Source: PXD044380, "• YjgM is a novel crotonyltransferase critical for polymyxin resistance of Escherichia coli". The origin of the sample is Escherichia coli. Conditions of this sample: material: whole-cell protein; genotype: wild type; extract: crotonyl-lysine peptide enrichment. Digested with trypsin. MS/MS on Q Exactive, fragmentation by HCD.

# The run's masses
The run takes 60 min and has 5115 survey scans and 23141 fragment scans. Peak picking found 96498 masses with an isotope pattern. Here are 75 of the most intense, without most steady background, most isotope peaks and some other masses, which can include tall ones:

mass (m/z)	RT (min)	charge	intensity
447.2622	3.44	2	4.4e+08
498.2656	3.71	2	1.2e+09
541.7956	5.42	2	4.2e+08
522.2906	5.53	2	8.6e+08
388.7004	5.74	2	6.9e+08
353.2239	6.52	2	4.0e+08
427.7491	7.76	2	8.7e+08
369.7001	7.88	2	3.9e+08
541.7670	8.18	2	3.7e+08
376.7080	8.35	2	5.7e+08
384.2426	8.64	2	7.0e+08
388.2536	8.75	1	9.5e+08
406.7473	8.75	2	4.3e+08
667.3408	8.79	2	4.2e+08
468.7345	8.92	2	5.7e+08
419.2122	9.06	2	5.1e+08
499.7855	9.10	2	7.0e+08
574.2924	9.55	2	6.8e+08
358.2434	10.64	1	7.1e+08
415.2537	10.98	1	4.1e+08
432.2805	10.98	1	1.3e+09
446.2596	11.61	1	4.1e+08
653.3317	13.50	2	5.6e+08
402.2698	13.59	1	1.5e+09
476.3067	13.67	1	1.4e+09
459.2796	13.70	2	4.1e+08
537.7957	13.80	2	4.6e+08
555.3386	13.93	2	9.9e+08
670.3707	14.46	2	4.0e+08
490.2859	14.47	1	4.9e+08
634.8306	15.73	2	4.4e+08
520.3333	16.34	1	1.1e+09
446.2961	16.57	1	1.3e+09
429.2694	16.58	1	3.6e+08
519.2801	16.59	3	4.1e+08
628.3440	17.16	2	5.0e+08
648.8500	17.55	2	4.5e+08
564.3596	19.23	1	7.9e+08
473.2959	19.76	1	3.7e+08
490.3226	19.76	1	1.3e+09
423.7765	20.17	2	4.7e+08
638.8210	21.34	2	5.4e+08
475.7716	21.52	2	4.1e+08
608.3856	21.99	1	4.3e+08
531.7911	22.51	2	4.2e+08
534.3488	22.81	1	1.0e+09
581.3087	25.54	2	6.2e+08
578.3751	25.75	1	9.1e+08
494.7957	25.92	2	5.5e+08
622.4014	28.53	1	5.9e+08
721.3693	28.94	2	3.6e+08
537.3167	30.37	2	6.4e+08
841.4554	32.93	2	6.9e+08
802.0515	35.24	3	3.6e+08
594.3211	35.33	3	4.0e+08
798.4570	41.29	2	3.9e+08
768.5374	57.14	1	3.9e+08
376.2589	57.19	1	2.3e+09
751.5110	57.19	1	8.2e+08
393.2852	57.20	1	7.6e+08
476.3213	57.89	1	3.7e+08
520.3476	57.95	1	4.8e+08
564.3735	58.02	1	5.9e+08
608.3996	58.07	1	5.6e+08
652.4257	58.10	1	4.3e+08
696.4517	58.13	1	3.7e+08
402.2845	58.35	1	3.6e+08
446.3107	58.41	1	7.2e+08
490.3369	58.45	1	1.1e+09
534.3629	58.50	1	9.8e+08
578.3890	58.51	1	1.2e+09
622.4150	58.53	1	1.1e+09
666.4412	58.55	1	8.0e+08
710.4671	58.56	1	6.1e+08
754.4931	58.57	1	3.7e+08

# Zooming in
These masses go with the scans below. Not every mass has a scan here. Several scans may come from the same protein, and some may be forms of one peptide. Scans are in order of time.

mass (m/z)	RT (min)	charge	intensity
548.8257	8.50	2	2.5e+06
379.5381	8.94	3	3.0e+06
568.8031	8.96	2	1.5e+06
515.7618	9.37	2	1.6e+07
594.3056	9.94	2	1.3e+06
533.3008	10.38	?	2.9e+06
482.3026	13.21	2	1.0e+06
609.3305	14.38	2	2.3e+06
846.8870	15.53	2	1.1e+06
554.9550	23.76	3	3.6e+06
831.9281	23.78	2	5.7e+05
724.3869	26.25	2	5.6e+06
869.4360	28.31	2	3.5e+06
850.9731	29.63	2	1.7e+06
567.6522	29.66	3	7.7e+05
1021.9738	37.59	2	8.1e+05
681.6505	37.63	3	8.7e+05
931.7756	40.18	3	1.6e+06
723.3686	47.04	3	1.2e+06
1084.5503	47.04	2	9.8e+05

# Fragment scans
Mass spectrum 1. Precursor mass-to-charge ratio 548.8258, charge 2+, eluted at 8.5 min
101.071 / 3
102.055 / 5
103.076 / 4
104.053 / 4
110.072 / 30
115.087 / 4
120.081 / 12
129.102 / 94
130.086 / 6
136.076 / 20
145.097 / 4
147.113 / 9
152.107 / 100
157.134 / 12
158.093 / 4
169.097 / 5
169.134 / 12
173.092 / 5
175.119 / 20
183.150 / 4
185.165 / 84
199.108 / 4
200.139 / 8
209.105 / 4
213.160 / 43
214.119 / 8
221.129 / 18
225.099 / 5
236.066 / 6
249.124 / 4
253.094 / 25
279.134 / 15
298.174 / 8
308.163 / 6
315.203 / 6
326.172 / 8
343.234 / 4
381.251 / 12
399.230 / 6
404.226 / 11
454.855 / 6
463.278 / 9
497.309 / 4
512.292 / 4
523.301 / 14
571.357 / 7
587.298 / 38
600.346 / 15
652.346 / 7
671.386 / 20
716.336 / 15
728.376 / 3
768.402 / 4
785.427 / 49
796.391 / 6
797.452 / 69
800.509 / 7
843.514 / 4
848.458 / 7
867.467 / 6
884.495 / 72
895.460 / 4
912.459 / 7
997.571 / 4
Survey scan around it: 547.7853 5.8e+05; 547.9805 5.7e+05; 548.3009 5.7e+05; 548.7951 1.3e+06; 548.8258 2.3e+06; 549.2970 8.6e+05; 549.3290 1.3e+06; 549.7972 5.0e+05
Candidate: VIVNAK(cr)TQR
Chance of being right: 0.90
From: Gamma-glutamyl phosphate reductase (proA, Q8X7N4)
Ion assignments: 175.119 is y_1 | 404.226 is y_3 | 600.346 is y_4 | 671.386 is y_5 | 785.427 is y_6 | 884.495 is y_7 | 997.571 is y_8 | 213.160 is b_2 | 497.309 is b_5 | 158.093 is y_1-NH3 | 768.402 is y_6-NH3 | 867.467 is y_7-NH3 | 185.165 is a_2 | 101.071 is imm(Q)

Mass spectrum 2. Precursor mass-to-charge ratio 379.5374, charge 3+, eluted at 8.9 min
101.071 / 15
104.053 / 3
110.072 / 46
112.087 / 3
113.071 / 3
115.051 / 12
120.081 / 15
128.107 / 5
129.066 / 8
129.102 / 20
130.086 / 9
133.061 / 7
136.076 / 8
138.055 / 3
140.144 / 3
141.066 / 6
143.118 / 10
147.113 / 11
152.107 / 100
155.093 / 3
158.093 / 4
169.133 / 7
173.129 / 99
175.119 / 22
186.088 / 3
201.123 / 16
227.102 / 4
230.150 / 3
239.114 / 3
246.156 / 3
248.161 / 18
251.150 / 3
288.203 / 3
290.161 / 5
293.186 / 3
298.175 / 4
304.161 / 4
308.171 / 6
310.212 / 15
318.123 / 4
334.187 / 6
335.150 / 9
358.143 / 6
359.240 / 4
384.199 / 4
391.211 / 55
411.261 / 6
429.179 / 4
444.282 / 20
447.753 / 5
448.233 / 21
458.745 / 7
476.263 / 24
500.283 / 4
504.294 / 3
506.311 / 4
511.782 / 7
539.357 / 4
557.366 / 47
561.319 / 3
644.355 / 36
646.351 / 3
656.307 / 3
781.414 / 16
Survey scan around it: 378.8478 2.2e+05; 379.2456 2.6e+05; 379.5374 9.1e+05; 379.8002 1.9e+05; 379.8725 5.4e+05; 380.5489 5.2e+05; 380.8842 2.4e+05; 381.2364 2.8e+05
Candidate: GGAGLHK(cr)LC(cam)R
Chance of being right: 0.99
From: Gamma-glutamyl phosphate reductase (proA, Q8X7N4)
Ion assignments: 175.119 is y_1 | 335.150 is y_2 | 448.233 is y_3 | 644.355 is y_4 | 781.414 is y_5 | 391.211 is y_5^2+ | 447.753 is y_6^2+ | 476.263 is y_7^2+ | 511.782 is y_8^2+ | 115.051 is b_2 | 186.088 is b_3 | 318.123 is y_2-NH3 | 158.093 is a_3 | 308.171 is internal GLH | 504.294 is internal GLHK(cr) | 110.072 is imm(H) | 112.087 is imm(R-NH3)

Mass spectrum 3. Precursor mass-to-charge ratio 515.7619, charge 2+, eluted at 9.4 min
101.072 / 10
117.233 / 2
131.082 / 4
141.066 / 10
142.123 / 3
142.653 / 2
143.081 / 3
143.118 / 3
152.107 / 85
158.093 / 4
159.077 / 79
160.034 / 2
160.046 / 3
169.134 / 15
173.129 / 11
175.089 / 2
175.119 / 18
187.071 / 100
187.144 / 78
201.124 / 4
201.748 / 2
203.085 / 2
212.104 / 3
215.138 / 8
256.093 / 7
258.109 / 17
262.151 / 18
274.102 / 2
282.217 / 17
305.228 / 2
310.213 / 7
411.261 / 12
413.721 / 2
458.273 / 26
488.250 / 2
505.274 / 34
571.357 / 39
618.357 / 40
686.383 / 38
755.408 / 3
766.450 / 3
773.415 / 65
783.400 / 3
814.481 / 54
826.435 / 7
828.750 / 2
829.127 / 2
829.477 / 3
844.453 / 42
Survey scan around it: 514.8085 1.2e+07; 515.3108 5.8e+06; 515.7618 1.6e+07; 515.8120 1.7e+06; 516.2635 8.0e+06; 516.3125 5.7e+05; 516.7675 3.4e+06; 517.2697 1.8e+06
Candidate: DAASDLK(cr)SR
Chance of being right: 0.90
From: Outer-membrane lipoprotein carrier protein (lolA, P61318)
Ion assignments: 175.119 is y_1 | 262.151 is y_2 | 458.273 is y_3 | 571.357 is y_4 | 686.383 is y_5 | 773.415 is y_6 | 844.453 is y_7 | 187.071 is b_2 | 258.109 is b_3 | 158.093 is y_1-NH3 | 755.408 is y_6-H2O | 826.435 is y_7-H2O | 413.721 is y_7-H2O^2+ | 159.077 is a_2 | 143.081 is internal AA | 256.093 is internal ASD-H2O | 274.102 is internal ASD | 282.217 is internal LK(cr)-CO | 310.213 is internal LK(cr)

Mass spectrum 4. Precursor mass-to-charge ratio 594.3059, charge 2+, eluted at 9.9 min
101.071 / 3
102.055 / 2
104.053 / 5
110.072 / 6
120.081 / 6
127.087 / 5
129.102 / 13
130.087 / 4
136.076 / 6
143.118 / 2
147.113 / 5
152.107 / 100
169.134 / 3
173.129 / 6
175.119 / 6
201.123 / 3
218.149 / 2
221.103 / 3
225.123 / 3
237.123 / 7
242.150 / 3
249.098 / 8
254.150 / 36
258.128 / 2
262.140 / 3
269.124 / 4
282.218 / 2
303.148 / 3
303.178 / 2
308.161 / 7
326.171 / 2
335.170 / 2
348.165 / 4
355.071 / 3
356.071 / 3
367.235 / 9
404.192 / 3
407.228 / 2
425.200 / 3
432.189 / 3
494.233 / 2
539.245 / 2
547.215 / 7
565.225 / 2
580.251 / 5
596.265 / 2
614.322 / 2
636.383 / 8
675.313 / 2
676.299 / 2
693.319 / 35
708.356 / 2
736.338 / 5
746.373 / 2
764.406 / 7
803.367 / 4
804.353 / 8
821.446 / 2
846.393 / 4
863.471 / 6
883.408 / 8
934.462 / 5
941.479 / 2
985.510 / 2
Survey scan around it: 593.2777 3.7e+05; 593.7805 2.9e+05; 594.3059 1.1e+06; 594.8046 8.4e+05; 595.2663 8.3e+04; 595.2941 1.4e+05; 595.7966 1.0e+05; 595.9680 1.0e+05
Candidate: GK(cr)LQPGNYDK
Chance of being right: 0.99
From: Uncharacterized sulfatase YdeN (ydeN, P77318)
Ion assignments: 147.113 is y_1 | 262.140 is y_2 | 425.200 is y_3 | 539.245 is y_4 | 596.265 is y_5 | 693.319 is y_6 | 934.462 is y_8 | 254.150 is b_2 | 367.235 is b_3 | 129.102 is y_1-H2O | 130.087 is y_1-NH3 | 675.313 is y_6-H2O | 676.299 is y_6-NH3 | 803.367 is y_7-H2O | 804.353 is y_7-NH3 | 237.123 is b_2-NH3 | 269.124 is internal PGN | 432.189 is internal PGNY | 547.215 is internal PGNYD | 101.071 is imm(Q) | 136.076 is imm(Y)

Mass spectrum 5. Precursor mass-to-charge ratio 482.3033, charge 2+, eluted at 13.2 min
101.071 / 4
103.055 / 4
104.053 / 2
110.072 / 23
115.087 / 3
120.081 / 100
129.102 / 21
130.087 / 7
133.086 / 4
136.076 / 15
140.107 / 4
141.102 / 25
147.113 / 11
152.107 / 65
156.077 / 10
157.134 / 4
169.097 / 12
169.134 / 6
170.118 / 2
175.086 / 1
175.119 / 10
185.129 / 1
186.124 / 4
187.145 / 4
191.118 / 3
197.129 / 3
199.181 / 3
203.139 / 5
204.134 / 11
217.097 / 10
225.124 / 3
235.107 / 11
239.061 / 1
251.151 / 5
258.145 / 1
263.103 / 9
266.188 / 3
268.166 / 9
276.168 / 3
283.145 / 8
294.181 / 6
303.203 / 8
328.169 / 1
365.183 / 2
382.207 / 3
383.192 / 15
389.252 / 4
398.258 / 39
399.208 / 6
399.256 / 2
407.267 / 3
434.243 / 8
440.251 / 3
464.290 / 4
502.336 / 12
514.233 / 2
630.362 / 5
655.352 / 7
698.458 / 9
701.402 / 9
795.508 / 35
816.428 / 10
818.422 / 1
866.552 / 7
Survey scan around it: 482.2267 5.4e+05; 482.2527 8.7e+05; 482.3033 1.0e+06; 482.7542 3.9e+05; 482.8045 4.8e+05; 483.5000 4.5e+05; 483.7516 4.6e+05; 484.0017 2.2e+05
Candidate: PAPK(cr)LITR
Chance of being right: 0.90
From: NAD(P) transhydrogenase subunit alpha (pntA, P07001)
Ion assignments: 175.119 is y_1 | 276.168 is y_2 | 389.252 is y_3 | 502.336 is y_4 | 698.458 is y_5 | 795.508 is y_6 | 398.258 is y_6^2+ | 866.552 is y_7 | 169.097 is b_2 | 141.102 is a_2 | 407.267 is internal PK(cr)L

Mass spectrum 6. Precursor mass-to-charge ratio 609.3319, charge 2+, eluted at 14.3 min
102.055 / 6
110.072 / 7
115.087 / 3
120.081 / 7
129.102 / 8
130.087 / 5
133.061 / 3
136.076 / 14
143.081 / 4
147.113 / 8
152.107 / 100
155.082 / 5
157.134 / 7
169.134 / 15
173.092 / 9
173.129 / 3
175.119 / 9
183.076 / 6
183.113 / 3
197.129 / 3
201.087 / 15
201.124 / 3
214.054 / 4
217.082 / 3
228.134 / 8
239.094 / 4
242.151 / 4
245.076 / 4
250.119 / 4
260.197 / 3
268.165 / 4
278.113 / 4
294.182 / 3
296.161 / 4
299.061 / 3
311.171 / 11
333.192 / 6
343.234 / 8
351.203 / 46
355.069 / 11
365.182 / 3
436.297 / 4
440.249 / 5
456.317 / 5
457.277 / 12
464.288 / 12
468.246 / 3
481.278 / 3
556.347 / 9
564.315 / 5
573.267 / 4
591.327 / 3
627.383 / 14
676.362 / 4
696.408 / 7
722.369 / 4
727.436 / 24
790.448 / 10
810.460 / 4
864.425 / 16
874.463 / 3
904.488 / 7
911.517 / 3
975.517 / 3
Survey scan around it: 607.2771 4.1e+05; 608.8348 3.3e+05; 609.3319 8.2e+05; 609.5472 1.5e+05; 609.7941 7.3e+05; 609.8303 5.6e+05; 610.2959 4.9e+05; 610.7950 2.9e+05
Candidate: EALNYAVNK(cr)K
Chance of being right: 0.99
From: Nickel-binding periplasmic protein (nikA, P33590)
Ion assignments: 147.113 is y_1 | 343.234 is y_2 | 457.277 is y_3 | 556.347 is y_4 | 627.383 is y_5 | 790.448 is y_6 | 904.488 is y_7 | 201.087 is b_2 | 129.102 is y_1-H2O | 130.087 is y_1-NH3 | 440.249 is y_3-NH3 | 183.076 is b_2-H2O | 296.161 is b_3-H2O | 573.267 is b_5-H2O | 102.055 is a_1 | 173.092 is a_2 | 481.278 is internal AVNK(cr) | 136.076 is imm(Y)

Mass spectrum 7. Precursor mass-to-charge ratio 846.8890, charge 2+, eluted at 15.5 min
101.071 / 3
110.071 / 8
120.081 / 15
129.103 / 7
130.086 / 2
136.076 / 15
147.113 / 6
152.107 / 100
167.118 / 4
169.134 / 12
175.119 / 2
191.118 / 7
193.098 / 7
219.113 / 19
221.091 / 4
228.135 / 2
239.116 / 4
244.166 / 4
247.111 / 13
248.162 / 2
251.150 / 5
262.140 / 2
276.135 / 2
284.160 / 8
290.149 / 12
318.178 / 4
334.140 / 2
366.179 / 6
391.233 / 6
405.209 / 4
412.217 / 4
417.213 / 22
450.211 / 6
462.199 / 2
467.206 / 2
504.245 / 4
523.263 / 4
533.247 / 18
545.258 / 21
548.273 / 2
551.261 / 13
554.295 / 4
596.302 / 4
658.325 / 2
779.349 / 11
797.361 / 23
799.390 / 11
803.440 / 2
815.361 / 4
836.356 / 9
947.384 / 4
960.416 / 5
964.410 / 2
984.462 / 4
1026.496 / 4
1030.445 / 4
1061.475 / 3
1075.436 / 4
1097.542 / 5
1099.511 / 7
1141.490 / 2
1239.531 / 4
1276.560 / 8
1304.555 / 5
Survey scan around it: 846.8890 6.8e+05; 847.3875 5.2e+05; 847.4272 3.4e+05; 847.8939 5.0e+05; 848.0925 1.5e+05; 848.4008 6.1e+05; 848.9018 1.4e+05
Candidate: GYK(cr)SQTYPGGTHTPM
Chance of being right: 0.90
From: Uncharacterized sulfatase YdeN (ydeN, P77318)
Ion assignments: 247.111 is y_2 | 797.361 is y_8 | 960.416 is y_9 | 1061.475 is y_10 | 1276.560 is y_12 | 221.091 is b_2 | 417.213 is b_3 | 504.245 is b_4 | 467.206 is y_4-H2O | 779.349 is y_8-H2O | 545.258 is b_10-H2O^2+ | 193.098 is a_2 | 412.217 is internal K(cr)SQ | 450.211 is internal PGGTH | 551.261 is internal PGGTHT | 101.071 is imm(Q) | 110.071 is imm(H) | 136.076 is imm(Y)

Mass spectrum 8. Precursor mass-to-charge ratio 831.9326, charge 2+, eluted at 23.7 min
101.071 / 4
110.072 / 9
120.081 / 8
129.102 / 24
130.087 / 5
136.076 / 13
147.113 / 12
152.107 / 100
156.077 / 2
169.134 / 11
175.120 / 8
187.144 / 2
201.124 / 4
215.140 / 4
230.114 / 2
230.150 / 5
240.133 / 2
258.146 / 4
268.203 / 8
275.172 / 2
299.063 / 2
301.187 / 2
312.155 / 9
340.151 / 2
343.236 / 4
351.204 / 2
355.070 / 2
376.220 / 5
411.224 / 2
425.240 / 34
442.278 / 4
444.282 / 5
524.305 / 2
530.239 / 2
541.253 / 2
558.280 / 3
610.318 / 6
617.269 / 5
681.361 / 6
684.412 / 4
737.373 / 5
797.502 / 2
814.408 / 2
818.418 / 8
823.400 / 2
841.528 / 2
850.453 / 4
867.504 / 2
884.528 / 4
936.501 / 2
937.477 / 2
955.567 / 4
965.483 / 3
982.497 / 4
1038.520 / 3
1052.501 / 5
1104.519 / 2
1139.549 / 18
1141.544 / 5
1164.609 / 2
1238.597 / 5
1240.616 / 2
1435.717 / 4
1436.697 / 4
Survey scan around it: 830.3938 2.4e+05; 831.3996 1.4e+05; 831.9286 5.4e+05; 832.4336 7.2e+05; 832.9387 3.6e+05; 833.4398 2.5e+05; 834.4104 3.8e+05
Candidate: LDK(cr)VSSFHASFTQK
Chance of being right: 0.90
From: Outer-membrane lipoprotein carrier protein (lolA, P61318)
Ion assignments: 147.113 is y_1 | 275.172 is y_2 | 376.220 is y_3 | 610.318 is y_5 | 681.361 is y_6 | 818.418 is y_7 | 965.483 is y_8 | 1052.501 is y_9 | 1139.549 is y_10 | 1238.597 is y_11 | 425.240 is b_3 | 524.305 is b_4 | 982.497 is b_8 | 129.102 is y_1-H2O | 130.087 is y_1-NH3 | 258.146 is y_2-NH3 | 201.124 is a_2 | 411.224 is internal DK(cr)V | 101.071 is imm(Q) | 110.072 is imm(H) | 120.081 is imm(F)

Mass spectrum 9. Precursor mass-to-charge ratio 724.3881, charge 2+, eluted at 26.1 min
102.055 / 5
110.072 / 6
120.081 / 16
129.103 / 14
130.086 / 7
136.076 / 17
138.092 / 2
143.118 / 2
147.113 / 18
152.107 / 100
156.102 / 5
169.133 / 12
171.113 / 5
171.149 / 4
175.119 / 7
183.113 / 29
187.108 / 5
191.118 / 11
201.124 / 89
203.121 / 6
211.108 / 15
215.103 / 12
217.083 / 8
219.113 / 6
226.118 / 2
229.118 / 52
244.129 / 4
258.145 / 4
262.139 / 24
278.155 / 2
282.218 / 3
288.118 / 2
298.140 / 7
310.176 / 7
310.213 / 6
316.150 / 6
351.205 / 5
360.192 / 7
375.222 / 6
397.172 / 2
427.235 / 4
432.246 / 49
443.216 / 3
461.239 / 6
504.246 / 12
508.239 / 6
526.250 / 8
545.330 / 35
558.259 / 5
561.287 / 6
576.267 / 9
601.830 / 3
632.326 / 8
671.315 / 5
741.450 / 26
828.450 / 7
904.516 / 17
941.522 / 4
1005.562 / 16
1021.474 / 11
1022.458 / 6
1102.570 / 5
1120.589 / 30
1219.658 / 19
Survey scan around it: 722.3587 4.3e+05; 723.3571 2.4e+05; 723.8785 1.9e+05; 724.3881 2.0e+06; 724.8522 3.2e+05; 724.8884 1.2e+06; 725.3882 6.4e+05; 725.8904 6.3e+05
Candidate: EVVDTYK(cr)IGIDK
Chance of being right: 0.99
From: Uncharacterized sulfatase YdeN (ydeN, P77318)
Ion assignments: 147.113 is y_1 | 262.139 is y_2 | 375.222 is y_3 | 432.246 is y_4 | 545.330 is y_5 | 741.450 is y_6 | 904.516 is y_7 | 1005.562 is y_8 | 1120.589 is y_9 | 1219.658 is y_10 | 229.118 is b_2 | 443.216 is b_4 | 129.103 is y_1-H2O | 130.086 is y_1-NH3 | 244.129 is y_2-H2O | 1102.570 is y_9-H2O | 211.108 is b_2-H2O | 310.176 is b_3-H2O | 526.250 is b_5-H2O | 102.055 is a_1 | 201.124 is a_2 | 143.118 is internal IG-CO | 171.113 is internal IG | 187.108 is internal VD-CO | 215.103 is internal VD | 217.083 is internal DT | 282.218 is internal K(cr)I-CO | 298.140 is internal VDT-H2O | 310.213 is internal K(cr)I | 316.150 is internal VDT | 360.192 is internal YK(cr) | 461.239 is internal TYK(cr) | 576.267 is internal DTYK(cr) | 136.076 is imm(Y)

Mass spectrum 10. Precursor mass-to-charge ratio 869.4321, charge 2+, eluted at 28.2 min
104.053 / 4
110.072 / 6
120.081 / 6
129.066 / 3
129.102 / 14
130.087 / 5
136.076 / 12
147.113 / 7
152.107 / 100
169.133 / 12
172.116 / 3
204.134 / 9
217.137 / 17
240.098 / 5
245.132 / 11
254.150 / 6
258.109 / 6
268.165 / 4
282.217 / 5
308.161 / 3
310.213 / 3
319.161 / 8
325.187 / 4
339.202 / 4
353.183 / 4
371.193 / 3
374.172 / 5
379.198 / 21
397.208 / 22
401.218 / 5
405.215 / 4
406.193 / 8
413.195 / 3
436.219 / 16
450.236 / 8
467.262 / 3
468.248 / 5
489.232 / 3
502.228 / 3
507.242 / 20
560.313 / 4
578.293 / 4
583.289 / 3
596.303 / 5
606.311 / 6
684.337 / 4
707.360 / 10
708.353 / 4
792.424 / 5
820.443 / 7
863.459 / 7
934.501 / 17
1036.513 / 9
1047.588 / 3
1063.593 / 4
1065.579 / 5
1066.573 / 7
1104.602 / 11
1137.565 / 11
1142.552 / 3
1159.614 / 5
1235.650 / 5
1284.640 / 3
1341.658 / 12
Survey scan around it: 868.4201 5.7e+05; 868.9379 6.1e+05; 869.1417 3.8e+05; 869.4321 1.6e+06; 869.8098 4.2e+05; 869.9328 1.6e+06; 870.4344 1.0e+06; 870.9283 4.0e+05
Candidate: MLEQ(deam)MGIAAK(cr)QASYK
Chance of being right: 0.65
Other contenders: MLEQMGIAAK(cr)QASYK selected as M+1, 0.25
Deamidation and a 13C precursor both add about 1 Da.
From: Gamma-glutamyl phosphate reductase (proA, Q8X7N4)
Ion assignments (top candidate): 147.113 is y_1 | 397.208 is y_3 | 468.248 is y_4 | 596.303 is y_5 | 792.424 is y_6 | 863.459 is y_7 | 934.501 is y_8 | 1047.588 is y_9 | 1104.602 is y_10 | 1235.650 is y_11 | 245.132 is b_2 | 374.172 is b_3 | 1142.552 is b_10 | 1341.658 is b_12 | 129.102 is y_1-H2O | 130.087 is y_1-NH3 | 379.198 is y_3-H2O | 450.236 is y_4-H2O | 578.293 is y_5-H2O | 217.137 is a_2 | 339.202 is internal AAK(cr) | 467.262 is internal AAK(cr)Q | 104.053 is imm(M) | 136.076 is imm(Y)

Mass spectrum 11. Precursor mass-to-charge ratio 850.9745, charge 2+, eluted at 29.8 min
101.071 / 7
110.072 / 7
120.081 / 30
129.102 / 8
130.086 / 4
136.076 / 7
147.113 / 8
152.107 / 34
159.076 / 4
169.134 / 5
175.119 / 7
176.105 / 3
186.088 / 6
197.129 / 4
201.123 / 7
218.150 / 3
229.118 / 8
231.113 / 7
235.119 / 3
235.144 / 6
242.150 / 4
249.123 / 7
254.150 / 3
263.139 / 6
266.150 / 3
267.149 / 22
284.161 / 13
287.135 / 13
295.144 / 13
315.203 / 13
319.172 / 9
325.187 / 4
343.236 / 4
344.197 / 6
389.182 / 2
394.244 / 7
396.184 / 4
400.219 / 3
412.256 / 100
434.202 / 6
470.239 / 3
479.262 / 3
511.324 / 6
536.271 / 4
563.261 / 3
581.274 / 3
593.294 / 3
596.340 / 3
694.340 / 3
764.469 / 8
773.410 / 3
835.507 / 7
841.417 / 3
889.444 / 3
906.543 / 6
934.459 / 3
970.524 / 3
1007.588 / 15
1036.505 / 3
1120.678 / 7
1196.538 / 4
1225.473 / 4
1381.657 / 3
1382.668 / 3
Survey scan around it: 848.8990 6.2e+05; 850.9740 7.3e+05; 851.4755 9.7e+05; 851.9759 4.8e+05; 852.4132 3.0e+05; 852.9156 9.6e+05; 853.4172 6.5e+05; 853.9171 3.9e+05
Candidate: FFTGQITAAGK(cr)VPPAK
Chance of being right: 0.99
From: NAD(P) transhydrogenase subunit alpha (pntA, P07001)
Ion assignments: 147.113 is y_1 | 218.150 is y_2 | 315.203 is y_3 | 412.256 is y_4 | 511.324 is y_5 | 764.469 is y_7 | 835.507 is y_8 | 906.543 is y_9 | 1007.588 is y_10 | 1120.678 is y_11 | 295.144 is b_2 | 581.274 is b_5 | 129.102 is y_1-H2O | 130.086 is y_1-NH3 | 201.123 is y_2-NH3 | 394.244 is y_4-H2O | 563.261 is b_5-H2O | 267.149 is a_2 | 159.076 is internal TG | 169.134 is internal VP-CO | 186.088 is internal GQ | 197.129 is internal VP | 231.113 is internal FT-H2O | 242.150 is internal QI | 249.123 is internal FT | 254.150 is internal GK(cr) | 266.150 is internal PPA | 287.135 is internal TGQ | 325.187 is internal AGK(cr) | 400.219 is internal TGQI | 434.202 is internal FTGQ | 101.071 is imm(Q) | 120.081 is imm(F)

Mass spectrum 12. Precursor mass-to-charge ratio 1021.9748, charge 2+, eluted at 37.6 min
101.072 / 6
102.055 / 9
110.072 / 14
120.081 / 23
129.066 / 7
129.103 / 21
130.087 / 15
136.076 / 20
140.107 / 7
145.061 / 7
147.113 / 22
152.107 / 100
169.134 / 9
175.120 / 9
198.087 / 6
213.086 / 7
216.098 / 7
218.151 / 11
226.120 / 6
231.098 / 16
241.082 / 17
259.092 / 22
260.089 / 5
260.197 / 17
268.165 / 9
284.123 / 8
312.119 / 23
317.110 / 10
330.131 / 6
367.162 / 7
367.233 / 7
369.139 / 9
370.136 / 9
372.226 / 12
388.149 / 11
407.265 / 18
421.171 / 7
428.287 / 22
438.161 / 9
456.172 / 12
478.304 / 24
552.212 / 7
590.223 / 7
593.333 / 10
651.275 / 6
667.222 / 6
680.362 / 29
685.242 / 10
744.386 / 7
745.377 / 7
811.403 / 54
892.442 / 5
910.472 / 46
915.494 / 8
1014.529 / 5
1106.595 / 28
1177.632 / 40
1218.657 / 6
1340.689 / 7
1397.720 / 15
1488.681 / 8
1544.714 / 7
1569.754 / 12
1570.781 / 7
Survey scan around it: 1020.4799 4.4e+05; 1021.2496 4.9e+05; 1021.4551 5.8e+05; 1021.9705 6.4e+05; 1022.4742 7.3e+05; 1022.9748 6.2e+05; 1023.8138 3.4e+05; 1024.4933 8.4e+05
Candidate: EEAGSGDGYAK(cr)VMSDAFIK
Chance of being right: 0.99
From: NAD(P) transhydrogenase subunit alpha (pntA, P07001)
Ion assignments: 147.113 is y_1 | 260.197 is y_2 | 407.265 is y_3 | 478.304 is y_4 | 593.333 is y_5 | 680.362 is y_6 | 811.403 is y_7 | 910.472 is y_8 | 1106.595 is y_9 | 1177.632 is y_10 | 1340.689 is y_11 | 1397.720 is y_12 | 1569.754 is y_14 | 259.092 is b_2 | 330.131 is b_3 | 129.103 is y_1-H2O | 130.087 is y_1-NH3 | 241.082 is b_2-H2O | 312.119 is b_3-H2O | 369.139 is b_4-H2O | 456.172 is b_5-H2O | 685.242 is b_8-H2O | 102.055 is a_1 | 231.098 is a_2 | 101.072 is internal AG-CO | 129.066 is internal AG | 145.061 is internal GS | 198.087 is internal AGS-H2O | 216.098 is internal AGS | 260.089 is internal SGD | 268.165 is internal AK(cr) | 317.110 is internal GSGD | 367.233 is internal AK(cr)V | 421.171 is internal SDAF | 120.081 is imm(F) | 136.076 is imm(Y)

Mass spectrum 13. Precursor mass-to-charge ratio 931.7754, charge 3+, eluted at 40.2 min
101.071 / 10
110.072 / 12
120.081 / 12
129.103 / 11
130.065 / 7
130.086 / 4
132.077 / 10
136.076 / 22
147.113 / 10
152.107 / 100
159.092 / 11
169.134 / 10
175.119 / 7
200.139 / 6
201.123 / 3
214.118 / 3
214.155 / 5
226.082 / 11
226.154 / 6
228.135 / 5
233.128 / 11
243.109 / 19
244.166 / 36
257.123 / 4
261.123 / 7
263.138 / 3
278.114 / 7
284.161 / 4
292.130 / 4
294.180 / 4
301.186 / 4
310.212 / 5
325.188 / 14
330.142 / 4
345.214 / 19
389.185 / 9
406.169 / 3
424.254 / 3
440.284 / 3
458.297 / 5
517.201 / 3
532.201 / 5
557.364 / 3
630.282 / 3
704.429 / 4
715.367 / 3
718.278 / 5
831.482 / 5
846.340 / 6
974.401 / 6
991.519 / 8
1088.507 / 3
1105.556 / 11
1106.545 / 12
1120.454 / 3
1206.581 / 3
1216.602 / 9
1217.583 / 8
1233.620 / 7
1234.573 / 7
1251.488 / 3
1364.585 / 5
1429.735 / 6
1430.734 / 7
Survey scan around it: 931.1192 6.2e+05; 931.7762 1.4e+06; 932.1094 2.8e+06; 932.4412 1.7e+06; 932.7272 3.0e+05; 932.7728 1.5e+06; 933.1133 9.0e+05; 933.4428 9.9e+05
Candidate: NQSSDWQQYNIK(cr)QNGDDFVLTPK
Chance of being right: 0.99
From: Outer-membrane lipoprotein carrier protein (lolA, P61318)
Ion assignments: 147.113 is y_1 | 244.166 is y_2 | 345.214 is y_3 | 458.297 is y_4 | 557.364 is y_5 | 704.429 is y_6 | 991.519 is y_9 | 1105.556 is y_10 | 1233.620 is y_11 | 1429.735 is y_12 | 715.367 is y_12^2+ | 243.109 is b_2 | 330.142 is b_3 | 532.201 is b_5 | 718.278 is b_6 | 846.340 is b_7 | 974.401 is b_8 | 1251.488 is b_10 | 1364.585 is b_11 | 129.103 is y_1-H2O | 130.086 is y_1-NH3 | 226.154 is y_2-H2O | 440.284 is y_4-H2O | 1216.602 is y_11-NH3 | 226.082 is b_2-NH3 | 200.139 is internal NI-CO | 228.135 is internal NI | 257.123 is internal QQ | 278.114 is internal YN | 292.130 is internal QY | 310.212 is internal IK(cr) | 325.188 is internal K(cr)Q | 424.254 is internal NIK(cr) | 101.071 is imm(Q) | 120.081 is imm(F) | 136.076 is imm(Y) | 159.092 is imm(W) | 1430.734 is y_12 iso1

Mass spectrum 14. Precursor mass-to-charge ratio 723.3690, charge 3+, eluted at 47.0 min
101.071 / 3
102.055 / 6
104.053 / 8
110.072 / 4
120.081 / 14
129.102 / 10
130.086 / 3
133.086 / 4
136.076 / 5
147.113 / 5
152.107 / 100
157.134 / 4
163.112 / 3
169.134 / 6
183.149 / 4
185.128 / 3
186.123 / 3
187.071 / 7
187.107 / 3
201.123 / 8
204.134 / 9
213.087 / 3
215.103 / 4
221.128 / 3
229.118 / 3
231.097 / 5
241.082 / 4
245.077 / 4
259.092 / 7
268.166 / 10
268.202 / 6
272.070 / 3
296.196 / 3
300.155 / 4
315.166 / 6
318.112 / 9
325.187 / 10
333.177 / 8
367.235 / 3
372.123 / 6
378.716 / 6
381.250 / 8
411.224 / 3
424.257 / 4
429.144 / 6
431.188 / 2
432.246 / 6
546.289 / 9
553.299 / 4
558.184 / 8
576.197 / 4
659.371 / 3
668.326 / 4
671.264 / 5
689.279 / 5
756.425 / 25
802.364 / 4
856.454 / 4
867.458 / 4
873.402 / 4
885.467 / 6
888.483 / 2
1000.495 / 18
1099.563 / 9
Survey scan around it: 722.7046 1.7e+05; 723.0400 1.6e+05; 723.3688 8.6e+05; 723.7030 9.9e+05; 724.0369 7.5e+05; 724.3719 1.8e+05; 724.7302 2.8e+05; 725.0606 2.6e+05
Candidate: EEMGEILAK(cr)VDEPLNVEGK
Chance of being right: 0.90
From: Signal recognition particle receptor FtsY (ftsY, P10121)
Ion assignments: 147.113 is y_1 | 204.134 is y_2 | 333.177 is y_3 | 432.246 is y_4 | 546.289 is y_5 | 659.371 is y_6 | 756.425 is y_7 | 378.716 is y_7^2+ | 885.467 is y_8 | 1000.495 is y_9 | 1099.563 is y_10 | 259.092 is b_2 | 576.197 is b_5 | 689.279 is b_6 | 802.364 is b_7 | 873.402 is b_8 | 129.102 is y_1-H2O | 130.086 is y_1-NH3 | 186.123 is y_2-H2O | 187.107 is y_2-NH3 | 315.166 is y_3-H2O | 867.458 is y_8-H2O | 241.082 is b_2-H2O | 372.123 is b_3-H2O | 429.144 is b_4-H2O | 558.184 is b_5-H2O | 671.264 is b_6-H2O | 102.055 is a_1 | 231.097 is a_2 | 157.134 is internal LA-CO | 185.128 is internal LA | 187.071 is internal GE | 201.123 is internal VE-CO | 215.103 is internal VD | 229.118 is internal VE | 245.077 is internal DE | 268.166 is internal AK(cr) | 268.202 is internal K(cr)V-CO | 296.196 is internal K(cr)V | 300.155 is internal GEI | 318.112 is internal EMG | 325.187 is internal PLN | 367.235 is internal AK(cr)V | 381.250 is internal LAK(cr) | 411.224 is internal K(cr)VD | 424.257 is internal PLNV | 553.299 is internal PLNVE | 104.053 is imm(M)

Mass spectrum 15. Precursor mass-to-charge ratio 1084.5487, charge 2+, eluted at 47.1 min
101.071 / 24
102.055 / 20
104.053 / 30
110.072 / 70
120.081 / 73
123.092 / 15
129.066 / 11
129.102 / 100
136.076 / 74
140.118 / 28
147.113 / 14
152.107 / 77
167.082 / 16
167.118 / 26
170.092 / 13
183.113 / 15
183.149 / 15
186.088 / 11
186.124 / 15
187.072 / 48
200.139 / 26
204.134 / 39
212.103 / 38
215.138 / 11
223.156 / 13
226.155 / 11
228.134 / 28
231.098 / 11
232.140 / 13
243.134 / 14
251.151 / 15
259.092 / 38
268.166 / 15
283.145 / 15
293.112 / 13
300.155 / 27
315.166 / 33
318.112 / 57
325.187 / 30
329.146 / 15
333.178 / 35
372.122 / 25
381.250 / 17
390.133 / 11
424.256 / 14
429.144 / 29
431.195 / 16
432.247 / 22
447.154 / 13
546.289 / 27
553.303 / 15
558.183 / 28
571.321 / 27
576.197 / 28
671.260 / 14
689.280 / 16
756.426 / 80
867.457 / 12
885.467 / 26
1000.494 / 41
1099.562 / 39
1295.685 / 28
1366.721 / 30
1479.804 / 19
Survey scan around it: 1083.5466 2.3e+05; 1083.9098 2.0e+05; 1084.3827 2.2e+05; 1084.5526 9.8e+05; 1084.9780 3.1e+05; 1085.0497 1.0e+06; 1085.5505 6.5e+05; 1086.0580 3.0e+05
Same neutral mass as scan 14, in a different charge state and at about the same time. The peaks in common include scan 14's y_2, y_3, y_4, y_5, y_7, y_8, y_9 and y_10.
Candidate: EEMGEILAK(cr)VDEPLNVEGK
Chance of being right: 0.99
From: Signal recognition particle receptor FtsY (ftsY, P10121)
Ion assignments: 147.113 is y_1 | 204.134 is y_2 | 333.178 is y_3 | 432.247 is y_4 | 546.289 is y_5 | 756.426 is y_7 | 885.467 is y_8 | 1000.494 is y_9 | 1099.562 is y_10 | 1295.685 is y_11 | 1366.721 is y_12 | 1479.804 is y_13 | 259.092 is b_2 | 390.133 is b_3 | 447.154 is b_4 | 576.197 is b_5 | 689.280 is b_6 | 129.102 is y_1-H2O | 186.124 is y_2-H2O | 315.166 is y_3-H2O | 867.457 is y_8-H2O | 372.122 is b_3-H2O | 429.144 is b_4-H2O | 558.183 is b_5-H2O | 102.055 is a_1 | 231.098 is a_2 | 187.072 is internal GE | 200.139 is internal LN-CO | 215.138 is internal EI-CO | 228.134 is internal LN | 243.134 is internal EI | 268.166 is internal AK(cr) | 300.155 is internal GEI | 318.112 is internal EMG | 325.187 is internal PLN | 381.250 is internal LAK(cr) | 424.256 is internal PLNV | 431.195 is internal MGEI | 104.053 is imm(M)

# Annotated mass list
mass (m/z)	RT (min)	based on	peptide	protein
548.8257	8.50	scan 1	VIVNAK(cr)TQR	proA
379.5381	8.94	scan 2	GGAGLHK(cr)LC(cam)R	proA
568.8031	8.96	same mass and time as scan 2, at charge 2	GGAGLHK(cr)LC(cam)R	proA
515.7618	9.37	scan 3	DAASDLK(cr)SR	lolA
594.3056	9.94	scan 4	GK(cr)LQPGNYDK	ydeN
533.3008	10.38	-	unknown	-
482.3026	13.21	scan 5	PAPK(cr)LITR	pntA
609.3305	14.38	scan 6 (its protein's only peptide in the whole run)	EALNYAVNK(cr)K	nikA (rests on one peptide)
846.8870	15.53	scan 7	GYK(cr)SQTYPGGTHTPM	ydeN
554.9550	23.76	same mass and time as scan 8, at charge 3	LDK(cr)VSSFHASFTQK	lolA
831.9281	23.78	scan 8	LDK(cr)VSSFHASFTQK	lolA
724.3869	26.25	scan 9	EVVDTYK(cr)IGIDK	ydeN
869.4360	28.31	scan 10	MLEQ(deam)MGIAAK(cr)QASYK (uncertain)	proA
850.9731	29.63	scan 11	FFTGQITAAGK(cr)VPPAK	pntA
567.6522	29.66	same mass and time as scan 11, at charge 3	FFTGQITAAGK(cr)VPPAK	pntA
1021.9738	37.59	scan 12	EEAGSGDGYAK(cr)VMSDAFIK	pntA
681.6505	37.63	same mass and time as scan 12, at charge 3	EEAGSGDGYAK(cr)VMSDAFIK	pntA
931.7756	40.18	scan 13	NQSSDWQQYNIK(cr)QNGDDFVLTPK	lolA
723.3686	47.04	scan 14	EEMGEILAK(cr)VDEPLNVEGK	ftsY
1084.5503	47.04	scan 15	EEMGEILAK(cr)VDEPLNVEGK	ftsY

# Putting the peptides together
- Scans 1, 2 and 10: 3 peptides of Gamma-glutamyl phosphate reductase (proA, Q8X7N4). These scans cover residues 1-15, 201-210 and 241-249 of its 417 residues.
- Scans 3, 8 and 13: 3 peptides of Outer-membrane lipoprotein carrier protein (lolA, P61318). These scans cover residues 22-44 and 117-139 of its 203 residues.
- Scans 4, 7 and 9: 3 peptides of Uncharacterized sulfatase YdeN (ydeN, P77318). These scans cover residues 89-100, 362-376 and 382-391 of its 560 residues.
- Scans 5, 11 and 12: 3 peptides of NAD(P) transhydrogenase subunit alpha (pntA, P07001). These scans cover residues 152-167, 218-236 and 262-269 of its 510 residues.